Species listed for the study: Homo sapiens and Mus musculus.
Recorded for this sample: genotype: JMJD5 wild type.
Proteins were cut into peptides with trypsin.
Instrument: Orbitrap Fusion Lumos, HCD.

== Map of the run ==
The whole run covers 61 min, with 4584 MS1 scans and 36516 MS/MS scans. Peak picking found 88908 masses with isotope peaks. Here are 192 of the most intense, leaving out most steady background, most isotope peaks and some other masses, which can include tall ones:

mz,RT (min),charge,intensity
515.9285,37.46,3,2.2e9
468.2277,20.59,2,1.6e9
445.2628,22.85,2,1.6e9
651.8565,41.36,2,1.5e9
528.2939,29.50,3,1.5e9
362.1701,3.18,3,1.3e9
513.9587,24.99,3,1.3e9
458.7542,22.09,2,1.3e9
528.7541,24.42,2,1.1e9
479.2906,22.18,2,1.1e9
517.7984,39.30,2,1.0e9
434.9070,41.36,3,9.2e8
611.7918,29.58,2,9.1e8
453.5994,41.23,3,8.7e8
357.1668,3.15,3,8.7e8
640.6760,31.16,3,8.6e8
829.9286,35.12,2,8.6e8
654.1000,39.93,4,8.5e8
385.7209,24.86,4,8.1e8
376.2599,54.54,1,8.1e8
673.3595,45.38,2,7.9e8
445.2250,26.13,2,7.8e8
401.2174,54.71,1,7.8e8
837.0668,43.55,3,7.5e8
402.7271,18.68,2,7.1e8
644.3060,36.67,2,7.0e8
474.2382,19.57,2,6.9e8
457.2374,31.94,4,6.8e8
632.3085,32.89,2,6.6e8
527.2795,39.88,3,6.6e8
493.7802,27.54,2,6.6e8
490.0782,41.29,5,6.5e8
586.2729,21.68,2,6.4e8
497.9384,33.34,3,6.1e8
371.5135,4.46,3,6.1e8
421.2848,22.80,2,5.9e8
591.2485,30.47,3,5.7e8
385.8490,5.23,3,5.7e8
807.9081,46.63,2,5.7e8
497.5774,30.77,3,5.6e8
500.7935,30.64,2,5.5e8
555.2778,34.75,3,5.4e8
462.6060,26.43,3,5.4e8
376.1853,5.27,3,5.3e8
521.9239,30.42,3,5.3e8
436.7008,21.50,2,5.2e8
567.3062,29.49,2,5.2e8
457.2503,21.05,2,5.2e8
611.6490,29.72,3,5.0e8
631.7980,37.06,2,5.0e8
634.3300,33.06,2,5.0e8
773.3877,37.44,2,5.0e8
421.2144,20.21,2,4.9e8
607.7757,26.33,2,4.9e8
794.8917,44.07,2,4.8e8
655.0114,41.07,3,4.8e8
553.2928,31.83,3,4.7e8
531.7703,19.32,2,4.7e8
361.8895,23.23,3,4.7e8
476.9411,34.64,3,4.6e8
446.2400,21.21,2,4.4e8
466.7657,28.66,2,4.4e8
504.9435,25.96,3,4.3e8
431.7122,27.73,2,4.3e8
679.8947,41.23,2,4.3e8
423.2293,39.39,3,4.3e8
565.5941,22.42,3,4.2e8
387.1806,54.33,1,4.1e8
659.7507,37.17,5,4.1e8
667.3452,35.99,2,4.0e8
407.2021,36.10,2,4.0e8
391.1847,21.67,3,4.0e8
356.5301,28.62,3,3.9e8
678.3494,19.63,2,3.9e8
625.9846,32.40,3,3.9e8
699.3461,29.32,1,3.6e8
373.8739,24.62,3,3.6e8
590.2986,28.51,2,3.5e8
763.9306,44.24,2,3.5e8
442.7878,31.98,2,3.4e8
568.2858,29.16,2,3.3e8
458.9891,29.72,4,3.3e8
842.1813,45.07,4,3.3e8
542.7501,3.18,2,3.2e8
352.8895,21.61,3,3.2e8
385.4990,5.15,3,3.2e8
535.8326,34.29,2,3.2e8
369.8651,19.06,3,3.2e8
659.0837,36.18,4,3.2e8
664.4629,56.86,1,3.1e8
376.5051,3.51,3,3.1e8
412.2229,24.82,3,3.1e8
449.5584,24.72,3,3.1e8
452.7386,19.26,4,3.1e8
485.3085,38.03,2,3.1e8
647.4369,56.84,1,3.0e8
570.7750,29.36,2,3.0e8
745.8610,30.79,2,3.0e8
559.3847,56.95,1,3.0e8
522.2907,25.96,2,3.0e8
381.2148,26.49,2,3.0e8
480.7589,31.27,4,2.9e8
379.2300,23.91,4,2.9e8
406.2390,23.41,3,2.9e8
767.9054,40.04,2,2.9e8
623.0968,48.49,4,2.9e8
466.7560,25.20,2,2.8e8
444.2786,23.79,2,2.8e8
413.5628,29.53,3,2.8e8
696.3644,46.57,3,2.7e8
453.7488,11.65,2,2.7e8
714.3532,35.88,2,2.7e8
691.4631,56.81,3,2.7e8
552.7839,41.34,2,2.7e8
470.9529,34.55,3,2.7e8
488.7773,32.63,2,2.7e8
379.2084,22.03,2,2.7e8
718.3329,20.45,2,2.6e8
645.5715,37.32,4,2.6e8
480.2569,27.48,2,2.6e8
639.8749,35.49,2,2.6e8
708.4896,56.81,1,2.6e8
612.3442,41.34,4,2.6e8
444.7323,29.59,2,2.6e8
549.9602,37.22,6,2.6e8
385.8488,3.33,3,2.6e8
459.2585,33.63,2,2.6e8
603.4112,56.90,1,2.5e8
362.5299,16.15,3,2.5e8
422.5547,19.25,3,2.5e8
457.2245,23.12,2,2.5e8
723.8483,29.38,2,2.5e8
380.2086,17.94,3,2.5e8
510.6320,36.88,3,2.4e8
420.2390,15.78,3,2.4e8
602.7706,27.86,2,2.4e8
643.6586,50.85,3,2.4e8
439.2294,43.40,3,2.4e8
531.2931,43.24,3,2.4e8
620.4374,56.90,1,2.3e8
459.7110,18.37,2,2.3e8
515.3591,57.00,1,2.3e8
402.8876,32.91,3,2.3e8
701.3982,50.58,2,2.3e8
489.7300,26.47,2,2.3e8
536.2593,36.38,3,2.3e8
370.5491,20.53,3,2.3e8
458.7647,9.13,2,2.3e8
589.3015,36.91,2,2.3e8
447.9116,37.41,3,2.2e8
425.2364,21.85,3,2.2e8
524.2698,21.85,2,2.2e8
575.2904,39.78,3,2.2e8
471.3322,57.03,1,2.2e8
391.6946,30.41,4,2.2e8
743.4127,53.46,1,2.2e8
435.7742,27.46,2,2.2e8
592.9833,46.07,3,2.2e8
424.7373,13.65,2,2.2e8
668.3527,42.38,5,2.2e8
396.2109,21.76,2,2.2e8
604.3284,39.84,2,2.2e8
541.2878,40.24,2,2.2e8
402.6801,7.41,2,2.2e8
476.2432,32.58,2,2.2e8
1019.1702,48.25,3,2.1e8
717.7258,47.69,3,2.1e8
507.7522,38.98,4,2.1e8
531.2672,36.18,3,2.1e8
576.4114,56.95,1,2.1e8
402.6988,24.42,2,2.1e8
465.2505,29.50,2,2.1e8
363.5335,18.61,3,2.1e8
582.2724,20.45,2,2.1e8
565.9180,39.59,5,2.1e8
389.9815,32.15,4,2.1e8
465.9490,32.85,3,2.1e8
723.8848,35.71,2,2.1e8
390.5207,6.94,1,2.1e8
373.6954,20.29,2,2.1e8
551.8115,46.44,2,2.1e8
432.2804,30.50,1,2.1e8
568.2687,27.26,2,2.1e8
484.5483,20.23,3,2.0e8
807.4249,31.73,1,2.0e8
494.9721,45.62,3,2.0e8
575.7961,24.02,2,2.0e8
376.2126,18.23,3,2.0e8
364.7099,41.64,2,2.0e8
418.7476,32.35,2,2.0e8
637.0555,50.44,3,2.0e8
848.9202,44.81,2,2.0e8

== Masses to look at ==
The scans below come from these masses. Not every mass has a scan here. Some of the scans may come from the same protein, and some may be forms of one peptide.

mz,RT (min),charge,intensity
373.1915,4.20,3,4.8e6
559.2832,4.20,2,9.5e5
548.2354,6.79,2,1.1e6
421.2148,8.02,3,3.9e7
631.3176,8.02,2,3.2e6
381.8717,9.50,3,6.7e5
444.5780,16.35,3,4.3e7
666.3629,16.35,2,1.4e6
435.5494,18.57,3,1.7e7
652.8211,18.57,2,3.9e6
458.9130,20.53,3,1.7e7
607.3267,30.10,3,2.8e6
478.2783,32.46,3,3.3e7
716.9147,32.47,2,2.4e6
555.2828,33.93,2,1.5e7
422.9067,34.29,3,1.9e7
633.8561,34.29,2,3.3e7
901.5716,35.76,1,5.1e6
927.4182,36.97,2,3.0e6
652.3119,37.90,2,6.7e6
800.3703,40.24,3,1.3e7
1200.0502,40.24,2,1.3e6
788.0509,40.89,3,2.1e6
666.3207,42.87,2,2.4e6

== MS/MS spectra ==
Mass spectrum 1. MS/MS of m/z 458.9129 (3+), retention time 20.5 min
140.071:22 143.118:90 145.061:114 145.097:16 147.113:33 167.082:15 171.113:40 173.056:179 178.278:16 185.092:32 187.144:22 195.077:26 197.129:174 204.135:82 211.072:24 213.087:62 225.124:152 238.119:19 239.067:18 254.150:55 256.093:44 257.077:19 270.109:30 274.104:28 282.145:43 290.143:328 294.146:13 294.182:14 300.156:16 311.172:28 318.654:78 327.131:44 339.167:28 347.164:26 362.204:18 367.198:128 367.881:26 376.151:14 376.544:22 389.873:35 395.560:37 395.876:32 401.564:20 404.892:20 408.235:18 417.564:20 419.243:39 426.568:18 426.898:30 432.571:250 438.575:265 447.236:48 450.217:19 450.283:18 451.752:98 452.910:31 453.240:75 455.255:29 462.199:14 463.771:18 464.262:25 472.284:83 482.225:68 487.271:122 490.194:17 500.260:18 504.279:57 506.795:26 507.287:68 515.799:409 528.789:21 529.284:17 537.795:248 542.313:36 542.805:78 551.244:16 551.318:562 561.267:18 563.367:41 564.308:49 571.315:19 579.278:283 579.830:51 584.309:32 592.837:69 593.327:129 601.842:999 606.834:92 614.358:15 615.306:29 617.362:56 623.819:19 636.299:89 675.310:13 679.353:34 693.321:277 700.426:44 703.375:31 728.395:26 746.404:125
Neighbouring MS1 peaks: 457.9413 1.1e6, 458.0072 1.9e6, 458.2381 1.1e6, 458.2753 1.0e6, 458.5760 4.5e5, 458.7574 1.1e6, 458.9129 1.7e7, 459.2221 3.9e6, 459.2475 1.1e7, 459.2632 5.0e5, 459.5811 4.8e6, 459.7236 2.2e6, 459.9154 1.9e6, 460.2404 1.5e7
Match: (carb)-ETASSRHLRFK [high, 90%]
Peak labels:
y1: 147.11
y2: 294.18
y3: 450.28
y4: 563.37
y5: 700.43
y7++: 472.28
y8++: 515.80
y9++: 551.32
y9+++: 367.88
y10++: 601.84
y10+++: 401.56
b1: 173.06
b2: 274.10
b6: 675.31
y7-NH3++: 463.77
y8-H2O++: 506.80
y8-NH3++: 507.29
y9-H2O++: 542.31
y9-NH3++: 542.81
y10-H2O++: 592.84
y10-NH3++: 593.33
b2-H2O: 256.09
b3-H2O: 327.13
a1: 145.06
parent-H2O+++: 452.91
parent-NH3+++: 453.24

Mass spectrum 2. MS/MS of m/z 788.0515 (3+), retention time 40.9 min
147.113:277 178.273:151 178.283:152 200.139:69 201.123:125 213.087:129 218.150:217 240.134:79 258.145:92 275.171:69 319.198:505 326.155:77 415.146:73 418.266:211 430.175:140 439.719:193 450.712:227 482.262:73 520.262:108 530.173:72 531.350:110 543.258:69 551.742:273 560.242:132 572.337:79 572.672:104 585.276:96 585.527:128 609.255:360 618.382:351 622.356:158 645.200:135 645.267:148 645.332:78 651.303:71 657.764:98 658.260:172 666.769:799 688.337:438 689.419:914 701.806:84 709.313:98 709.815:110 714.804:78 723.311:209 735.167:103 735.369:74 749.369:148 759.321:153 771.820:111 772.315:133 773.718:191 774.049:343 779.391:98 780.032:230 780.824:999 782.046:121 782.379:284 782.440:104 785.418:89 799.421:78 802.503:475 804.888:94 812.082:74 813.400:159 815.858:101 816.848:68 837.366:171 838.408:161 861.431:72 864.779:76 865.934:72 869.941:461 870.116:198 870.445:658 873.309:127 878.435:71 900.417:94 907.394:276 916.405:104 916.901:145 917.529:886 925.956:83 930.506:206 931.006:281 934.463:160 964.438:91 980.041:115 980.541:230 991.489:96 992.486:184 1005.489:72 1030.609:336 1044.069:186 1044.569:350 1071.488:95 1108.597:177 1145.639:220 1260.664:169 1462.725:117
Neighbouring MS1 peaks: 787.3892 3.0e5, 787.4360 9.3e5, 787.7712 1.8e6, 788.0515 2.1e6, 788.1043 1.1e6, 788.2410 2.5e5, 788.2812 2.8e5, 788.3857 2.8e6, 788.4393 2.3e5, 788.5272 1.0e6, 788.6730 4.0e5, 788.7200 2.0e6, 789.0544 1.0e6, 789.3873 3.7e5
Match: (carb)-SSGREKPDSDDDLDIASLVTAK [moderate, 70%]; alternatively anything else [very low, 30%]
Peak labels:
y1: 147.11
y2: 218.15
y3: 319.20
y4: 418.27
y5: 531.35
y6: 618.38
y7: 689.42
y8: 802.50
y9: 917.53
y10: 1030.61
y11: 1145.64
y12: 1260.66
y14: 1462.73
b5: 560.24
b6: 688.34
b8: 900.42
b8++: 450.71
b10++: 551.74
b11++: 609.26
b12++: 666.77
b13++: 723.31
b14++: 780.82
b15++: 837.37
b17++: 916.41
y2-H2O: 200.14
y2-NH3: 201.12
b12-H2O++: 657.76
b12-NH3++: 658.26
b13-NH3++: 714.80
b14-H2O++: 771.82
b14-NH3++: 772.32
b17-H2O++: 907.39
b18-NH3++: 964.44
parent-H2O+++: 782.05
parent-NH3+++: 782.38
int. PD: 213.09
int. EK-H2O: 240.13
int. EK: 258.15
int. PDSD: 415.15
int. PDSDD: 530.17
int. PDSDDD: 645.20
b17++ 13C: 916.90

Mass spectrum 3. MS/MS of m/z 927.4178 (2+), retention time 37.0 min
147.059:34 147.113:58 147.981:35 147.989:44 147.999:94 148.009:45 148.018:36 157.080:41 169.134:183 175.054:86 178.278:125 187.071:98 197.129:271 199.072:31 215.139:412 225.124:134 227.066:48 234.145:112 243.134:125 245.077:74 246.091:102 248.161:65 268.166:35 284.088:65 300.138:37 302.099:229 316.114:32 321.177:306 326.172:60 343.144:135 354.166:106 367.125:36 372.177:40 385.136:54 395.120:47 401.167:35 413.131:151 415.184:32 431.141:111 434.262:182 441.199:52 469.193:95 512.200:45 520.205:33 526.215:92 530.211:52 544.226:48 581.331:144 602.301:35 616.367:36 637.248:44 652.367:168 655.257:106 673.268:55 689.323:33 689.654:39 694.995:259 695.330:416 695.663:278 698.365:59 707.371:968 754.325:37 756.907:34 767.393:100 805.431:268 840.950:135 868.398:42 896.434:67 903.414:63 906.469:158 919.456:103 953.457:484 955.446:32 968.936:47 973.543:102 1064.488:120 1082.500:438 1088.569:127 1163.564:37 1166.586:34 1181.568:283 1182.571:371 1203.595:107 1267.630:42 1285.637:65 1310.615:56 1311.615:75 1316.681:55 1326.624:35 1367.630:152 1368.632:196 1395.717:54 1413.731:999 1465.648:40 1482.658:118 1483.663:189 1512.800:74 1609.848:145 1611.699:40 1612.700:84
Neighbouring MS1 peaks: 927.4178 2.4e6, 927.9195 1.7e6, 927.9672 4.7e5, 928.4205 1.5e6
Match: ELEN(deam)GEVEGEDAFLSSK [very high, 99%]
Peak labels:
y1: 147.11
y2: 234.15
y3: 321.18
y4: 434.26
y5: 581.33
y6: 652.37
y7: 767.39
y8: 896.43
y9: 953.46
y10: 1082.50
y11: 1181.57
y12: 1310.62
y13: 1367.63
y14: 1482.66
y15: 1611.70
b2: 243.13
b3: 372.18
b5: 544.23
b6: 673.27
y10-H2O: 1064.49
y11-H2O: 1163.56
b2-H2O: 225.12
b3-H2O: 354.17
b4-H2O: 469.19
b5-H2O: 526.22
b6-H2O: 655.26
b7-H2O: 754.33
a2: 215.14
int. EN(deam)G-H2O: 284.09
int. EN(deam)G: 302.10
int. EGE: 316.11
int. N(deam)GEV: 401.17
int. LEN(deam)G: 415.18
int. EN(deam)GE: 431.14
y11 13C: 1182.57
y12 13C: 1311.62
y13 13C: 1368.63
y14 13C: 1483.66

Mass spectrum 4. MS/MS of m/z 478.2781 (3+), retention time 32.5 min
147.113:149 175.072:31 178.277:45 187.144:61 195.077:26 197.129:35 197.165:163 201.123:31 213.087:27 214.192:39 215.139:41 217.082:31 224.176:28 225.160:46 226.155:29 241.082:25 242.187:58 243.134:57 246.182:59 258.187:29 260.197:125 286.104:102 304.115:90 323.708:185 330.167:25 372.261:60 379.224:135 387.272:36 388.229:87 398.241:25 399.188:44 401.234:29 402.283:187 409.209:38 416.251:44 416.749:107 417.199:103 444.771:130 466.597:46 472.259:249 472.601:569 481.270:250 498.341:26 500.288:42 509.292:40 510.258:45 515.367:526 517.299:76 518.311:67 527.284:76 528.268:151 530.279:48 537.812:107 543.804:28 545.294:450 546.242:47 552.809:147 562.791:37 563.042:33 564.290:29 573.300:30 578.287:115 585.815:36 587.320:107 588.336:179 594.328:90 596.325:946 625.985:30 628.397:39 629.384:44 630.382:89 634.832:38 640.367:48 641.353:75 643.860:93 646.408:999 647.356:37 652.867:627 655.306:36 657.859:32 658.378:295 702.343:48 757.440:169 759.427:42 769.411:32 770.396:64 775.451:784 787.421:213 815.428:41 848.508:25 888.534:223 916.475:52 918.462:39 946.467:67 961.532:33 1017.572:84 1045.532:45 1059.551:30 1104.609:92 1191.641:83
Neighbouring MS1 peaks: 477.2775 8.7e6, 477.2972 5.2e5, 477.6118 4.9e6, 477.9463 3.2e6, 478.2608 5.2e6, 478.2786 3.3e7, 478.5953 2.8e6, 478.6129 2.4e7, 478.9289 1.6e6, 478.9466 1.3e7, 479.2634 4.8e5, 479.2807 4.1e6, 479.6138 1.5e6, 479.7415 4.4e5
Match: KISSELEMLRVK [very high, 99%]
Peak labels:
y1: 147.11
y2: 246.18
y3: 402.28
y4: 515.37
y4++: 258.19
y5: 646.41
y5++: 323.71
y6: 775.45
y6++: 388.23
y7: 888.53
y7++: 444.77
y8: 1017.57
y8++: 509.29
y9: 1104.61
y9++: 552.81
y10: 1191.64
y10++: 596.33
y11++: 652.87
b2: 242.19
b4: 416.25
b5: 545.29
b6: 658.38
b7: 787.42
b8: 918.46
b10++: 594.33
b11++: 643.86
y4-NH3: 498.34
y5-NH3: 629.38
y6-H2O: 757.44
y6-H2O++: 379.22
y8-H2O++: 500.29
y9-H2O++: 543.80
y10-H2O++: 587.32
b2-H2O: 224.18
b2-NH3: 225.16
b4-H2O: 398.24
b5-H2O: 527.28
b5-NH3: 528.27
b6-H2O: 640.37
b6-NH3: 641.35
b7-H2O: 769.41
b7-NH3: 770.40
b10-NH3++: 585.82
a2: 214.19
a5: 517.30
a6: 630.38
a7: 759.43
parent-NH3+++: 472.60
int. SS: 175.07
int. IS: 201.12
int. EL-CO: 215.14
int. SE: 217.08
int. EL: 243.13
int. SSE-H2O: 286.10
int. SSE: 304.12
int. SEL: 330.17
int. MLR: 401.23
int. ISSE: 417.20
int. EMLR: 530.28

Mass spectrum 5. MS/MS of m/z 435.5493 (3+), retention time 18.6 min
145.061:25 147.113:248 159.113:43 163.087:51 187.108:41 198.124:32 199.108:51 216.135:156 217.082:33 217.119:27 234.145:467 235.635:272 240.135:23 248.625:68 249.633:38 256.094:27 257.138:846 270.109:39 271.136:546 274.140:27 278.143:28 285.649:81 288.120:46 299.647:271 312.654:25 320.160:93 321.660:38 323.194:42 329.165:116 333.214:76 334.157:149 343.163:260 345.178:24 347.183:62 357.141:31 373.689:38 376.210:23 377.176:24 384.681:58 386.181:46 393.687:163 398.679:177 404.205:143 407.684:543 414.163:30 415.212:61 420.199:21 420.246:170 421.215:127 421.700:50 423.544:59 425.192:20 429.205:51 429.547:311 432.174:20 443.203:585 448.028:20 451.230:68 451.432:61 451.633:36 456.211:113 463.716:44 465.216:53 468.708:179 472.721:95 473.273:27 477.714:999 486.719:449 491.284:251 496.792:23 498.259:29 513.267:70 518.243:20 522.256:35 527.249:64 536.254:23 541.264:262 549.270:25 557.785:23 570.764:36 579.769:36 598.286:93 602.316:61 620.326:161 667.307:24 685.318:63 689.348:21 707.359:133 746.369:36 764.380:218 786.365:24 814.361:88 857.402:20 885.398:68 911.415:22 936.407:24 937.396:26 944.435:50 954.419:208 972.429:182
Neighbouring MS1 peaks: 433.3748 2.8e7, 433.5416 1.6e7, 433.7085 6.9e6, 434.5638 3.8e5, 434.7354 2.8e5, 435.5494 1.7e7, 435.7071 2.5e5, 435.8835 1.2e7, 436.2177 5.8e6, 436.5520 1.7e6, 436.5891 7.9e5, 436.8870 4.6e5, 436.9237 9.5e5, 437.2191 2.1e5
Match: (carb)-FRGHGSEASVSK [high, 90%]
Peak labels:
y1: 147.11
y2: 234.15
y3: 333.21
y4: 420.25
y5: 491.28
y6: 620.33
y7: 707.36
y8: 764.38
y10+++: 320.16
y11++: 557.79
b2: 347.18
b3: 404.21
b4: 541.26
b4++: 271.14
b5: 598.29
b5++: 299.65
b6: 685.32
b6++: 343.16
b7: 814.36
b7++: 407.68
b8: 885.40
b8++: 443.20
b9: 972.43
b9++: 486.72
b10++: 536.25
b11++: 579.77
y2-H2O: 216.14
y2-NH3: 217.12
y5-H2O: 473.27
y6-H2O: 602.32
y7-H2O: 689.35
y7-H2O++: 345.18
y8-H2O: 746.37
y8-H2O++: 373.69
y11-NH3++: 549.27
b6-H2O: 667.31
b6-H2O++: 334.16
b7-H2O++: 398.68
b9-H2O: 954.42
b9-H2O++: 477.71
b10-H2O++: 527.25
b11-H2O++: 570.76
a1: 163.09
a3: 376.21
a4: 513.27
a7: 786.37
a8: 857.40
a9: 944.44
parent-H2O+++: 429.55
int. GS: 145.06
int. SV-CO: 159.11
int. SV: 187.11
int. SE: 217.08
int. SEA-H2O: 270.11
int. SVS: 274.14
int. SEA: 288.12

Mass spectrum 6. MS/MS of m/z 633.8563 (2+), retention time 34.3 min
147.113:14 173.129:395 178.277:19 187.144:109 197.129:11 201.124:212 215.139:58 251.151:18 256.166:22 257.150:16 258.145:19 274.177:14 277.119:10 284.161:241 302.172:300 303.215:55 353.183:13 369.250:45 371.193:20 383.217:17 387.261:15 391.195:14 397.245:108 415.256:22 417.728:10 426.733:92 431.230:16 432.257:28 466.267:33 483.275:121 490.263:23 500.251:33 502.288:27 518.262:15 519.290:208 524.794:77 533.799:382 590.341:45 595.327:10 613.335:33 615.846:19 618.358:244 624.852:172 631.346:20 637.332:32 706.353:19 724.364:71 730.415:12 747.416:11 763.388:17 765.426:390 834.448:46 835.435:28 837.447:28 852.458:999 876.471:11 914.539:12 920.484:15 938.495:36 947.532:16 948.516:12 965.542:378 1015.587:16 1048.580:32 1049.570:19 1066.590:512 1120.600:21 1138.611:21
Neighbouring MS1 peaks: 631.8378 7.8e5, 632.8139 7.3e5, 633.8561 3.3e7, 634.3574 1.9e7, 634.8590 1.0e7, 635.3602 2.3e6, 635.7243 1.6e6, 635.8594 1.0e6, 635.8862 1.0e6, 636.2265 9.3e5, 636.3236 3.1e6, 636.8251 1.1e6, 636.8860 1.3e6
Match: SLTLSFVSERK [very high, 99%]
Peak labels:
y1: 147.11
y2: 303.22
y3: 432.26
y4: 519.29
y5: 618.36
y6: 765.43
y6++: 383.22
y7: 852.46
y7++: 426.73
y8: 965.54
y8++: 483.28
y9: 1066.59
y9++: 533.80
y10++: 590.34
b2: 201.12
b3: 302.17
b4: 415.26
b5: 502.29
b10: 1120.60
y6-H2O: 747.42
y7-H2O: 834.45
y7-NH3: 835.44
y7-H2O++: 417.73
y8-H2O: 947.53
y8-NH3: 948.52
y9-H2O: 1048.58
y9-NH3: 1049.57
y9-H2O++: 524.79
b3-H2O: 284.16
b4-H2O: 397.25
b6-H2O: 631.35
b7-H2O: 730.42
a2: 173.13
a3: 274.18
a4: 387.26
parent-H2O++: 624.85
int. LT-CO: 187.14
int. LT-H2O: 197.13
int. LT: 215.14

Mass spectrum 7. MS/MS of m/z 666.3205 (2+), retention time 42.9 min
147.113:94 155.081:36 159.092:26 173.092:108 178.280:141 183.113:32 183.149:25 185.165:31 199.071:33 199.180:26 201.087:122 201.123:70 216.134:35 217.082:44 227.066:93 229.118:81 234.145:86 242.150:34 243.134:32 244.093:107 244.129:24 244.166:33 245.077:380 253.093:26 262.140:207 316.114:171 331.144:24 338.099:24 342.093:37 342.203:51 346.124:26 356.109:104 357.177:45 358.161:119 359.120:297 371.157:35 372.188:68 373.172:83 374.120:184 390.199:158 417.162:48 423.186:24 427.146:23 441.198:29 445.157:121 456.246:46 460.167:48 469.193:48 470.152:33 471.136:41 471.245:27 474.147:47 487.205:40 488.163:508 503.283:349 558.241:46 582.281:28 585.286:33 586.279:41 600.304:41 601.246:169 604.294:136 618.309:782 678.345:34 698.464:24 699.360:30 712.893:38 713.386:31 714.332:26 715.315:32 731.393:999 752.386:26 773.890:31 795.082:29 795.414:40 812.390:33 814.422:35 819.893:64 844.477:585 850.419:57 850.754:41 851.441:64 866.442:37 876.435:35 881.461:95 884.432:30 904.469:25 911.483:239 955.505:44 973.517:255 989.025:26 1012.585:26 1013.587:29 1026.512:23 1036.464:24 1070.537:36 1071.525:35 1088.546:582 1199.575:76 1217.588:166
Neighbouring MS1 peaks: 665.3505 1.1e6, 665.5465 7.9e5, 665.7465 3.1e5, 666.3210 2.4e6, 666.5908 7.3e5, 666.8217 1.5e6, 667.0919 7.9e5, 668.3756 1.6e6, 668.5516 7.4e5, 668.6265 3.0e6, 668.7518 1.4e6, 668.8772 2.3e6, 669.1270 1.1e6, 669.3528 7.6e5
Match: (carb)-AEDELLDLQDK [moderate, 75%]; alternatively anything else [very low, 25%]
Peak labels:
y1: 147.11
y2: 262.14
y3: 390.20
y4: 503.28
y5: 618.31
y6: 731.39
y7: 844.48
y8: 973.52
y9: 1088.55
y10: 1217.59
b2: 244.09
b3: 359.12
b4: 488.16
b5: 601.25
b6: 714.33
y2-H2O: 244.13
y3-H2O: 372.19
y3-NH3: 373.17
y5-H2O: 600.30
y6-H2O: 713.39
y8-H2O: 955.51
y9-H2O: 1070.54
y9-NH3: 1071.53
y10-H2O: 1199.58
b4-H2O: 470.15
a4: 460.17
int. LD-CO: 201.12
int. ED-CO: 217.08
int. ED-H2O: 227.07
int. LD: 229.12
int. LQ: 242.15
int. EL: 243.13
int. ED: 245.08
int. LLD: 342.20
int. EDE-H2O: 356.11
int. DLQ: 357.18
int. DEL: 358.16
int. EDE: 374.12
int. DELL: 471.25
int. EDEL: 487.21

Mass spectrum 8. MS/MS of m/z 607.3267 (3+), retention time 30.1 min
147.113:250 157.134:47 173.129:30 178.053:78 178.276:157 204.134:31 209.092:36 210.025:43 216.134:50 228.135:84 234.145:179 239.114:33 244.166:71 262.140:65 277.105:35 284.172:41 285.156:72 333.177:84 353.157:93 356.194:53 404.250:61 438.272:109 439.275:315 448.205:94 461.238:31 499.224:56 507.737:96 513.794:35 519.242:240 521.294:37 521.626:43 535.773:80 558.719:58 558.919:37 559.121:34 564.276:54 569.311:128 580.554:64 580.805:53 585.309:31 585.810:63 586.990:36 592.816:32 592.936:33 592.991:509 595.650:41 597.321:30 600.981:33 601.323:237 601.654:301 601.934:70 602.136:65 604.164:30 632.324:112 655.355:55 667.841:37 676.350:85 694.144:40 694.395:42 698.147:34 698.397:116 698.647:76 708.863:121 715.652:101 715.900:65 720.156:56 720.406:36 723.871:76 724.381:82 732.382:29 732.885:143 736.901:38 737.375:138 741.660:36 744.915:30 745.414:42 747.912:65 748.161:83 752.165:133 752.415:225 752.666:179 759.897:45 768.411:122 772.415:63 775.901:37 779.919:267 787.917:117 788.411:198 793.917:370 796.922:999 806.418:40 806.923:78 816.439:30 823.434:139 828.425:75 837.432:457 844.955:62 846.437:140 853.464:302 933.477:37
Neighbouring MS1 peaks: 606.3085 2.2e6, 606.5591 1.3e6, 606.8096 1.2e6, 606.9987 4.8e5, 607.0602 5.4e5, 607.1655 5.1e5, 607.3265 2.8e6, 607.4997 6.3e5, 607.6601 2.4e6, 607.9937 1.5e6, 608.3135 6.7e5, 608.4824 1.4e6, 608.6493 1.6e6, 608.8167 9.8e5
Match: (carb)-AIGALASSRRSSSEGLSK [high, 85%]; alternatively anything else [very low, 15%]
Peak labels:
y1: 147.11
y2: 234.15
y4: 404.25
y11++: 597.32
y13++: 676.35
y15++: 768.41
y16++: 796.92
y17++: 853.46
y17+++: 569.31
b2: 228.14
b3: 285.16
b4: 356.19
b10++: 513.79
b14++: 708.86
b15++: 737.38
b16++: 793.92
b17++: 837.43
y2-H2O: 216.13
y12-NH3++: 632.32
y13-NH3++: 667.84
y14-NH3++: 724.38
y15-NH3++: 759.90
y16-H2O++: 787.92
y16-NH3++: 788.41
y17-NH3++: 844.96
b17-H2O++: 828.43
parent-H2O+++: 601.32
parent-NH3+++: 601.65

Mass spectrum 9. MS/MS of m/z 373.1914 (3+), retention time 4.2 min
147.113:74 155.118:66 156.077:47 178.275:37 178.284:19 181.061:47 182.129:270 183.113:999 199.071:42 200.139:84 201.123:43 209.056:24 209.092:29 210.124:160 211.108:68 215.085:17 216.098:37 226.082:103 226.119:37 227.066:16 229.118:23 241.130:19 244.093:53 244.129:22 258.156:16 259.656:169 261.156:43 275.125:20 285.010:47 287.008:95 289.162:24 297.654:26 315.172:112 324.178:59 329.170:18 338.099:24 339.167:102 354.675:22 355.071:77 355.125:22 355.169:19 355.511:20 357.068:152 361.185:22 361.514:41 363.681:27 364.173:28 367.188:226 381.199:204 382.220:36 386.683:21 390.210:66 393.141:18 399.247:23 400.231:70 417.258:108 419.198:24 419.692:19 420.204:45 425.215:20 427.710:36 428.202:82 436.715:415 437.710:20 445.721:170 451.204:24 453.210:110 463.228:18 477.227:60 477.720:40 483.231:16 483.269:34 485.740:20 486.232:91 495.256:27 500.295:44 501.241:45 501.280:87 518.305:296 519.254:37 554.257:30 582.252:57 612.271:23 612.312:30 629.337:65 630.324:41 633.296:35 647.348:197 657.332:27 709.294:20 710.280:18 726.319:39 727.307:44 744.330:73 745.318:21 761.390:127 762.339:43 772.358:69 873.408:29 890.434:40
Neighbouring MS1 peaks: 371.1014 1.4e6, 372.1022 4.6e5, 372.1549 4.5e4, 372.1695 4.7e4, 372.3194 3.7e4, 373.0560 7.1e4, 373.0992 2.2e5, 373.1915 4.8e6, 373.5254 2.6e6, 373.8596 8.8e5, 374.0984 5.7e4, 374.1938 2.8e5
Match: QVENETRNK [very high, 99%]
Peak labels:
y1: 147.11
y2: 261.16
y3: 417.26
y4: 518.31
y4++: 259.66
y5: 647.35
y5++: 324.18
y6: 761.39
y6++: 381.20
y7: 890.43
y7++: 445.72
y8++: 495.26
b8++: 486.23
y2-NH3: 244.13
y3-H2O: 399.25
y3-NH3: 400.23
y4-H2O: 500.30
y4-NH3: 501.28
y5-H2O: 629.34
y5-NH3: 630.32
y5-H2O++: 315.17
y7-NH3: 873.41
y7-H2O++: 436.72
b2-H2O: 210.12
b2-NH3: 211.11
b3-H2O: 339.17
b4-H2O: 453.21
b5-H2O: 582.25
b7-H2O++: 420.20
b8-H2O++: 477.23
b8-NH3++: 477.72
a2: 200.14
parent-H2O+++: 367.19
int. VE-CO: 201.12
int. EN-CO: 216.10
int. EN-H2O: 226.08
int. VE: 229.12
int. EN: 244.09
int. TR: 258.16
int. NETR: 501.24

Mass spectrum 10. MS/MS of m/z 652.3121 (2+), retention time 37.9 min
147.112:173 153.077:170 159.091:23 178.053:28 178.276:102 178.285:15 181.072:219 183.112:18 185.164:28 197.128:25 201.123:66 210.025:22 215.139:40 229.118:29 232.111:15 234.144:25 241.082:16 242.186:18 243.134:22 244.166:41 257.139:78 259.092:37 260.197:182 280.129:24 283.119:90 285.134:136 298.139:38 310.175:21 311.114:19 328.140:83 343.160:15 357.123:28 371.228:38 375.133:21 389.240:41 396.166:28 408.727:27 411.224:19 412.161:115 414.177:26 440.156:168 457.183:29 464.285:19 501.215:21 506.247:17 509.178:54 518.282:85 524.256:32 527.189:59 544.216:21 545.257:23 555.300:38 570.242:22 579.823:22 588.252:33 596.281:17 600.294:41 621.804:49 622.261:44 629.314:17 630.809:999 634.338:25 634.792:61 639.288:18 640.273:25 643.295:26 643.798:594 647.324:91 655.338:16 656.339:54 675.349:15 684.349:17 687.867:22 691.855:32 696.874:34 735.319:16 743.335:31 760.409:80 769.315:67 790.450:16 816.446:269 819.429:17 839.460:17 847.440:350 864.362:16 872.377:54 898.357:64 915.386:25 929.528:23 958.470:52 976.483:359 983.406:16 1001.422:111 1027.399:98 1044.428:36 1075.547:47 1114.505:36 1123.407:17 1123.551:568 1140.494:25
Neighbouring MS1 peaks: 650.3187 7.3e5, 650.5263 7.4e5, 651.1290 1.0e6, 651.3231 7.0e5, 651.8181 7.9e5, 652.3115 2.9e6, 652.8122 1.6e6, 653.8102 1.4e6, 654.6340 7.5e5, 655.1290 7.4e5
Match: (carb)-HFESLEEELK [high, 90%]
Peak labels:
y1: 147.11
y2: 260.20
y3: 389.24
y4: 518.28
y5: 647.32
y6: 760.41
y7: 847.44
y8: 976.48
y9: 1123.55
b1: 181.07
b2: 328.14
b3: 457.18
b4: 544.22
b7: 915.39
b8: 1044.43
y2-H2O: 242.19
y3-H2O: 371.23
y5-H2O: 629.31
y8-H2O: 958.47
b5-H2O: 639.29
a1: 153.08
parent-NH3++: 643.80
int. SL-H2O: 183.11
int. SL: 201.12
int. LE-CO: 215.14
int. EE-H2O: 241.08
int. LE: 243.13
int. EE: 259.09

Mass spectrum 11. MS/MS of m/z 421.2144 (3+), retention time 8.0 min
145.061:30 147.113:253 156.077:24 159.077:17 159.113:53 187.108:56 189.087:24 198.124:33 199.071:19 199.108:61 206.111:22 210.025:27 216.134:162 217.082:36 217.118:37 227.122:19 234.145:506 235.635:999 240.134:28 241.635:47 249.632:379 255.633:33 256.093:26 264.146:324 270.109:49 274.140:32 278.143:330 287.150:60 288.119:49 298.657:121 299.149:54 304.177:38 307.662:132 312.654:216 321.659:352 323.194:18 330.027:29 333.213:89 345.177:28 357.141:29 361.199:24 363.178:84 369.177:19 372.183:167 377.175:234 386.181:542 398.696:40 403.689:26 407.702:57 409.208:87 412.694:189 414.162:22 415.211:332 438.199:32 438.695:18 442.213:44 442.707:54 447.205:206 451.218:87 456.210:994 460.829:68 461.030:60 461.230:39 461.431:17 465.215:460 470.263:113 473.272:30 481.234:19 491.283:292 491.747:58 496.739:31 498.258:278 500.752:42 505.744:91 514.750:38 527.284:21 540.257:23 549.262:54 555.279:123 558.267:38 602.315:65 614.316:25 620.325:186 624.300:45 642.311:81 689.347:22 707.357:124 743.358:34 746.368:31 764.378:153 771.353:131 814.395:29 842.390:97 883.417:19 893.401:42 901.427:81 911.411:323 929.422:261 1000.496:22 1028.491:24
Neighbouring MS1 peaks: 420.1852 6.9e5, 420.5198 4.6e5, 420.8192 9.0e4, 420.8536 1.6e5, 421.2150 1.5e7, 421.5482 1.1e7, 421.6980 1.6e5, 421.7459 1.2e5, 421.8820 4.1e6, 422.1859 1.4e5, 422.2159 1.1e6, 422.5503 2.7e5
Relative to scan 5, this peptide measures about 43.00 Da lighter. Recurring here: scan 5's y1, y2, y3, y5, y6, y7 and y8. Moved by the same mass, divided by the ion's charge: that scan's b2 to 304.18, b3 to 361.20, b4 to 498.26, b4++ to 249.63, b5 to 555.28.
Match: FRGHGSEASVSK [very high, 99%]
Peak labels:
y1: 147.11
y2: 234.15
y3: 333.21
y5: 491.28
y6: 620.33
y7: 707.36
y8: 764.38
y9++: 451.22
b2: 304.18
b3: 361.20
b4: 498.26
b4++: 249.63
b5: 555.28
b5++: 278.14
b6: 642.31
b6++: 321.66
b7: 771.35
b7++: 386.18
b8: 842.39
b9: 929.42
b9++: 465.22
b10: 1028.49
b10++: 514.75
b11++: 558.27
y2-H2O: 216.13
y2-NH3: 217.12
y5-H2O: 473.27
y6-H2O: 602.32
y7-H2O: 689.35
y7-H2O++: 345.18
y8-H2O: 746.37
y9-H2O++: 442.21
y9-NH3++: 442.71
b2-NH3: 287.15
b4-NH3: 481.23
b6-H2O: 624.30
b6-H2O++: 312.65
b7-H2O++: 377.18
b8-H2O++: 412.69
b9-H2O: 911.41
b9-H2O++: 456.21
b10-H2O++: 505.74
b11-H2O++: 549.26
a4: 470.26
a5: 527.28
a6: 614.32
a7: 743.36
a8: 814.40
a9: 901.43
a10: 1000.50
parent-H2O+++: 415.21
int. GS: 145.06
int. AS: 159.08
int. SV-CO: 159.11
int. SV: 187.11
int. SE-CO: 189.09
int. SE-H2O: 199.07
int. SE: 217.08
int. SEA-H2O: 270.11
int. SVS: 274.14
int. SEA: 288.12

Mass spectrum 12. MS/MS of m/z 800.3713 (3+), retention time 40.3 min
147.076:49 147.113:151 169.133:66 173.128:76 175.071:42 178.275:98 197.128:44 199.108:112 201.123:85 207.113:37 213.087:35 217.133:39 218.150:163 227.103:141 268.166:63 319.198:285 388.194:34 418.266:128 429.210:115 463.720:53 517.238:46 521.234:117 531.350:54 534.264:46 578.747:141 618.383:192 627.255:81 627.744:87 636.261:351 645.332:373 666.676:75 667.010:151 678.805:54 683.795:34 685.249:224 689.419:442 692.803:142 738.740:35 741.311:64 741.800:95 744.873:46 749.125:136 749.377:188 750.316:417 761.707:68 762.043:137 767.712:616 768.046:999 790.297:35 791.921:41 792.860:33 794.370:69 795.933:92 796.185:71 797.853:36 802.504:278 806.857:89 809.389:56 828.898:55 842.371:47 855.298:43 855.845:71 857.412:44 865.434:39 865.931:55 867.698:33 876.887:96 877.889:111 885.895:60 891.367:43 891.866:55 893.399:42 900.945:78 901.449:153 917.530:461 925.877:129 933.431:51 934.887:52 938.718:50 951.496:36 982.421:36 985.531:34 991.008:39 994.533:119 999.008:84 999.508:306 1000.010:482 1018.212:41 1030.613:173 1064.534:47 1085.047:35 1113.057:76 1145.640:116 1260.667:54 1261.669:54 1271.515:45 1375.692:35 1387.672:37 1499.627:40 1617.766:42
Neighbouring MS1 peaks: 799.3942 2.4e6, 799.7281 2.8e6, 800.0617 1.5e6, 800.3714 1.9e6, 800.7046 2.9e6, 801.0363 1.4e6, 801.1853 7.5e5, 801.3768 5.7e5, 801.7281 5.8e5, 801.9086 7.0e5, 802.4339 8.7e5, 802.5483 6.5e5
Match: SSGREKPDS(ph)DDDLDIASLVTAK [very high, 99%]
Peak labels:
y1: 147.11
y2: 218.15
y3: 319.20
y4: 418.27
y5: 531.35
y6: 618.38
y7: 689.42
y8: 802.50
y9: 917.53
y10: 1030.61
y11: 1145.64
y12: 1260.67
y13: 1375.69
y16++: 877.89
b2: 175.07
b4: 388.19
b5: 517.24
b6: 645.33
b8: 857.41
b8++: 429.21
b12++: 685.25
b15++: 855.85
b16++: 891.37
b17++: 934.89
y2-NH3: 201.12
y16-H3PO4++: 828.90
y17-NH3++: 933.43
b9-H3PO4++: 463.72
b10-H3PO4++: 521.23
b11-H3PO4++: 578.75
b12-H3PO4: 1271.52
b12-H3PO4++: 636.26
b13-H3PO4++: 692.80
b14-H3PO4: 1499.63
b14-H3PO4++: 750.32
b14-H2O++: 790.30
b15-H3PO4++: 806.86
b16-H3PO4++: 842.37
b17-H3PO4++: 885.90
b17-H2O++: 925.88
b18-H2O++: 982.42
a2: 147.08
parent-H3PO4+++: 767.71
parent-H2O+++: 794.37
int. PD: 213.09
parent-H3PO4+++ 13C: 768.05
b16++ 13C: 891.87
y12 13C: 1261.67

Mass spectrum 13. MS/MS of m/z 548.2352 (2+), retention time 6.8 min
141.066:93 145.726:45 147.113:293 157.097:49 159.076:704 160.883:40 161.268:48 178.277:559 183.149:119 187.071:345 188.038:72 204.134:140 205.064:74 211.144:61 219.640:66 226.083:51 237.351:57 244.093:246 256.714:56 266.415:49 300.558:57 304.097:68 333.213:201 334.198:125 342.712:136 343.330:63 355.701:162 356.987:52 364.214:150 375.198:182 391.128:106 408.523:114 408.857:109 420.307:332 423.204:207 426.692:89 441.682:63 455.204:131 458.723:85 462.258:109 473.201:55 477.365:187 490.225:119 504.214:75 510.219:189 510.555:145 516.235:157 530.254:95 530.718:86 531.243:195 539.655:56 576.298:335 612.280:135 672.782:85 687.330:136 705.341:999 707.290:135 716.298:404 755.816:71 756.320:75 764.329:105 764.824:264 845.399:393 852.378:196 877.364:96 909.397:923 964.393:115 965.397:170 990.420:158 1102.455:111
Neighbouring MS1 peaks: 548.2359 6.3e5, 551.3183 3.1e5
Match: DAGM(ox)ENESVK [very high, 99%]
Peak labels:
y1: 147.11
y3: 333.21
y4: 462.26
y5: 576.30
y6: 705.34
y7: 852.38
y7++: 426.69
y8: 909.40
y8++: 455.20
b2: 187.07
b3: 244.09
b4: 391.13
y6-H2O: 687.33
y8-CH4SO: 845.40
y8-CH4SO++: 423.20
b3-H2O: 226.08
a2: 159.08
parent-CH4SO++: 516.24
int. GM(ox): 205.06

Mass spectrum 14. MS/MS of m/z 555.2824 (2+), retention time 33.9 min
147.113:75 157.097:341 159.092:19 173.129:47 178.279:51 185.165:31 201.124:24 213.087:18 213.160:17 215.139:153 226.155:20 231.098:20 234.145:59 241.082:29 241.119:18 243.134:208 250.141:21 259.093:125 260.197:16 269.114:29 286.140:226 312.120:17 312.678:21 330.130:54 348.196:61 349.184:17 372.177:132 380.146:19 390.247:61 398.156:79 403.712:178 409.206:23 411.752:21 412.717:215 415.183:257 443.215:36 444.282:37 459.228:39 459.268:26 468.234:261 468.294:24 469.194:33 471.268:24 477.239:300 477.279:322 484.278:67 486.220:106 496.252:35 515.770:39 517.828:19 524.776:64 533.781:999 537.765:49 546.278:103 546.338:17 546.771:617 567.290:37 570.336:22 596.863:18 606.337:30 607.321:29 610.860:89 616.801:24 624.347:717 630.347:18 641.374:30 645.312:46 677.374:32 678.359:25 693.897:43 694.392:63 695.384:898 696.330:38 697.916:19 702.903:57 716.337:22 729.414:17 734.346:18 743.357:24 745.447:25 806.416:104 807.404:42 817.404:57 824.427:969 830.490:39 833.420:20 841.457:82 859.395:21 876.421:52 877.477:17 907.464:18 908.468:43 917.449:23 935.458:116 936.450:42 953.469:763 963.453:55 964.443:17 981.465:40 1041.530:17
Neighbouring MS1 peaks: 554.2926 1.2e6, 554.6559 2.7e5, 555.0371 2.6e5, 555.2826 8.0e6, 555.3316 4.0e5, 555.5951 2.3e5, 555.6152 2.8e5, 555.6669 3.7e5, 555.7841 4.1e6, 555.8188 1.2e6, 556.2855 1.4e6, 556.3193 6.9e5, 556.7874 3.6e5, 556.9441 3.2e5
Match: (carb)-LEEAFSRSK [moderate, 80%]; alternatively anything else [very low, 20%]
Peak labels:
y1: 147.11
y2: 234.15
y3: 390.25
y4: 477.28
y5: 624.35
y5++: 312.68
y6: 695.38
y6++: 348.20
y7: 824.43
y7++: 412.72
y8: 953.47
y8++: 477.24
b1: 157.10
b2: 286.14
b3: 415.18
b4: 486.22
b7: 876.42
b8: 963.45
y4-H2O: 459.27
y5-H2O: 606.34
y5-NH3: 607.32
y6-H2O: 677.37
y6-NH3: 678.36
y7-H2O: 806.42
y7-NH3: 807.40
y7-H2O++: 403.71
y8-H2O: 935.46
y8-NH3: 936.45
y8-H2O++: 468.23
b7-NH3: 859.40
parent-H2O++: 546.28
parent-NH3++: 546.77
int. EE-CO: 231.10
int. EE-H2O: 241.08
int. EE: 259.09
int. EEA-H2O: 312.12
int. EEA: 330.13

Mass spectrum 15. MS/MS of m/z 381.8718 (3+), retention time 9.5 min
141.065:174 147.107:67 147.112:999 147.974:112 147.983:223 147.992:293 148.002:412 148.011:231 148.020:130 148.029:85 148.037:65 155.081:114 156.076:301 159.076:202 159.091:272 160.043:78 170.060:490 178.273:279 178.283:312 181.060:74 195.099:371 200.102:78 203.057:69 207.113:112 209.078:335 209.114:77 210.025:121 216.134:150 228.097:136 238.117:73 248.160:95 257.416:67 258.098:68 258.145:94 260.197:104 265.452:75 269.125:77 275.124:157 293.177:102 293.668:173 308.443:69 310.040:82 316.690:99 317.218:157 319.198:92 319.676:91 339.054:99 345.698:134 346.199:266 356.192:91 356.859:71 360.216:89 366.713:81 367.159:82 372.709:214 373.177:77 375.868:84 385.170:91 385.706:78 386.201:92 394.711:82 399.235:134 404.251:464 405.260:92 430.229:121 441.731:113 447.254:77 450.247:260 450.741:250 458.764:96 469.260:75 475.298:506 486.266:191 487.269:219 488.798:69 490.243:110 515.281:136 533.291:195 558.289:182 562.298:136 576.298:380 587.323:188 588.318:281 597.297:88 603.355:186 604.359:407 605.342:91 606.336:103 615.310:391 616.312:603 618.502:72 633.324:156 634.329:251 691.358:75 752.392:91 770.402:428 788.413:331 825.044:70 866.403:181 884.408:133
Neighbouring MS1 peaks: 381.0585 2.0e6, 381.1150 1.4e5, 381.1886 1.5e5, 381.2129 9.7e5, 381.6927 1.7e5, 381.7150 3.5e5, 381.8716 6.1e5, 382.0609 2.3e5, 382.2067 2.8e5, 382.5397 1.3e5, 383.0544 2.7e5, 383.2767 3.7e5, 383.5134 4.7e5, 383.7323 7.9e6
Match: GTS(-h2o)KPGTESGLK [moderate, 65%]; alternatively GT(-h2o)SKPGTESGLK [very low, 10%]; alternatively anything else [very low, 25%]
The peaks do not settle the modification site.
Peak labels under the best match:
y1: 147.11
y2: 260.20
y3: 317.22
y4: 404.25
y5: 533.29
y7: 691.36
y8: 788.41
y8++: 394.71
b2: 159.08
b3: 228.10
b4: 356.19
b10: 884.41
y5-H2O: 515.28
y5-H2O++: 258.15
y8-H2O: 770.40
y8-H2O++: 385.71
y8-NH3++: 386.20
y9-NH3++: 450.25
b2-H2O: 141.07
b10-H2O: 866.40
b11-H2O++: 490.24
a3: 200.10
parent-H2O+++: 375.87
int. PGTE: 385.17

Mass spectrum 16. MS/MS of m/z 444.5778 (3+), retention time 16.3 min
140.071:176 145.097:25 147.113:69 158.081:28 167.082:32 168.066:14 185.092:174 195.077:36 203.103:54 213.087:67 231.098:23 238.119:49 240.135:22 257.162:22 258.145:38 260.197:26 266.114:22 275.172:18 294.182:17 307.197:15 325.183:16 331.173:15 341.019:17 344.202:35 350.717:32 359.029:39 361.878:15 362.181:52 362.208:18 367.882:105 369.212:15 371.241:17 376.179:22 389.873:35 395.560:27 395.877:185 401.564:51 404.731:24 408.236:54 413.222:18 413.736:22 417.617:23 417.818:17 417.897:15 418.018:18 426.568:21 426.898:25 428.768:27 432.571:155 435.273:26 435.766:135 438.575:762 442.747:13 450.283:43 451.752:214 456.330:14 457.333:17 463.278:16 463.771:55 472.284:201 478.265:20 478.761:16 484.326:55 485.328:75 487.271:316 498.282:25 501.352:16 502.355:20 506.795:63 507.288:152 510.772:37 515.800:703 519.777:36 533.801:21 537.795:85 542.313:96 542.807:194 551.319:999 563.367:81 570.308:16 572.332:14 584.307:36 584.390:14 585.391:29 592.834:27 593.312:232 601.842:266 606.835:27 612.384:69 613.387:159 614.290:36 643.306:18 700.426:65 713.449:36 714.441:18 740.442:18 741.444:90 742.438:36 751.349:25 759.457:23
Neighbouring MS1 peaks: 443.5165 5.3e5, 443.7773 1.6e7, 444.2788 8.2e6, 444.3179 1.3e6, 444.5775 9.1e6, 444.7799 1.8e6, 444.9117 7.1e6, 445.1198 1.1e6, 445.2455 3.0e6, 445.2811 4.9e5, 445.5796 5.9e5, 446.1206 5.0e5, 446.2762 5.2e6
Compared with scan 1, the neutral mass is about 43.01 Da lighter. The peaks in common include scan 1's y4, y5, y7++, y8++, y9++, y9+++, y10++ and y10+++. Shifted by that mass: that scan's b2 to 231.10.
Match: ETASSRHLRFK [very high, 99%]
Peak labels:
y1: 147.11
y2: 294.18
y3: 450.28
y4: 563.37
y5: 700.43
y5++: 350.72
y6++: 428.77
y7++: 472.28
y8++: 515.80
y8+++: 344.20
y9++: 551.32
y9+++: 367.88
y10++: 601.84
y10+++: 401.56
b2: 231.10
b9++: 519.78
b10++: 593.31
y7-H2O++: 463.28
y7-NH3++: 463.77
y8-H2O++: 506.80
y8-NH3++: 507.29
y9-H2O++: 542.31
y9-NH3++: 542.81
y10-H2O++: 592.83
b2-H2O: 213.09
b6-H2O: 614.29
b7-H2O: 751.35
b7-H2O++: 376.18
b9-H2O++: 510.77
b10-H2O++: 584.31
a2: 203.10
parent-H2O+++: 438.58
int. SSR: 331.17
Probably mixed in: RLTLQQK/2 at m/z 443.78, with y2 275.17, b3 371.24, b4 484.33, b5 612.38, b6 740.44

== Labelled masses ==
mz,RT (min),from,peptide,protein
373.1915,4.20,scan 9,QVENETRNK,LUZP1
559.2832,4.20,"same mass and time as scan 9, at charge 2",QVENETRNK,LUZP1
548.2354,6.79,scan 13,DAGM(ox)ENESVK,LUZP1
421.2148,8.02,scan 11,FRGHGSEASVSK,LUZP1
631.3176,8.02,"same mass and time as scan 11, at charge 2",FRGHGSEASVSK,LUZP1
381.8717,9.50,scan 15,GTS(-h2o)KPGTESGLK (uncertain),"LUZP1, if the peptide is right"
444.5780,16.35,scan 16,ETASSRHLRFK,LUZP1
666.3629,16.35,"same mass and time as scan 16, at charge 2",ETASSRHLRFK,LUZP1
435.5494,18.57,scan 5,(carb)-FRGHGSEASVSK,LUZP1
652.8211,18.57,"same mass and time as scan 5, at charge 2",(carb)-FRGHGSEASVSK,LUZP1
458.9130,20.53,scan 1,(carb)-ETASSRHLRFK,LUZP1
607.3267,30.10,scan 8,(carb)-AIGALASSRRSSSEGLSK,LUZP1
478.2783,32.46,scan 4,KISSELEMLRVK,LUZP1
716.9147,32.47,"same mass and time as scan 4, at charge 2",KISSELEMLRVK,LUZP1
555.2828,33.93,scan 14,(carb)-LEEAFSRSK (uncertain),"LUZP1 (or a close relative), if the peptide is right"
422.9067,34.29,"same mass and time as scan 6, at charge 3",SLTLSFVSERK,LUZP1
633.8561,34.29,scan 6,SLTLSFVSERK,LUZP1
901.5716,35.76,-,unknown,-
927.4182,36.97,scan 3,ELEN(deam)GEVEGEDAFLSSK,LUZP1
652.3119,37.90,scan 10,(carb)-HFESLEEELK,LUZP1
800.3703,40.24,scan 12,SSGREKPDS(ph)DDDLDIASLVTAK,LUZP1
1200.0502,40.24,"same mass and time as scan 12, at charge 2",SSGREKPDS(ph)DDDLDIASLVTAK,LUZP1
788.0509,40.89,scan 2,(carb)-SSGREKPDSDDDLDIASLVTAK (uncertain),"LUZP1, if the peptide is right"
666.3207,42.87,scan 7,(carb)-AEDELLDLQDK (uncertain),"LUZP1, if the peptide is right"

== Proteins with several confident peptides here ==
- Scans 1, 3, 4, 5, 6, 8, 9, 10, 11, 12, 13 and 16: 10 peptides of Leucine zipper protein 1 (LUZP1, Q86V48). These scans cover residues 9-19, 150-161, 188-198, 266-274, 304-313, 352-368, 376-387, 563-580, 651-672 and 710-719 of its 1076 residues. Scans 2, 7, 14 and 15 may belong here too.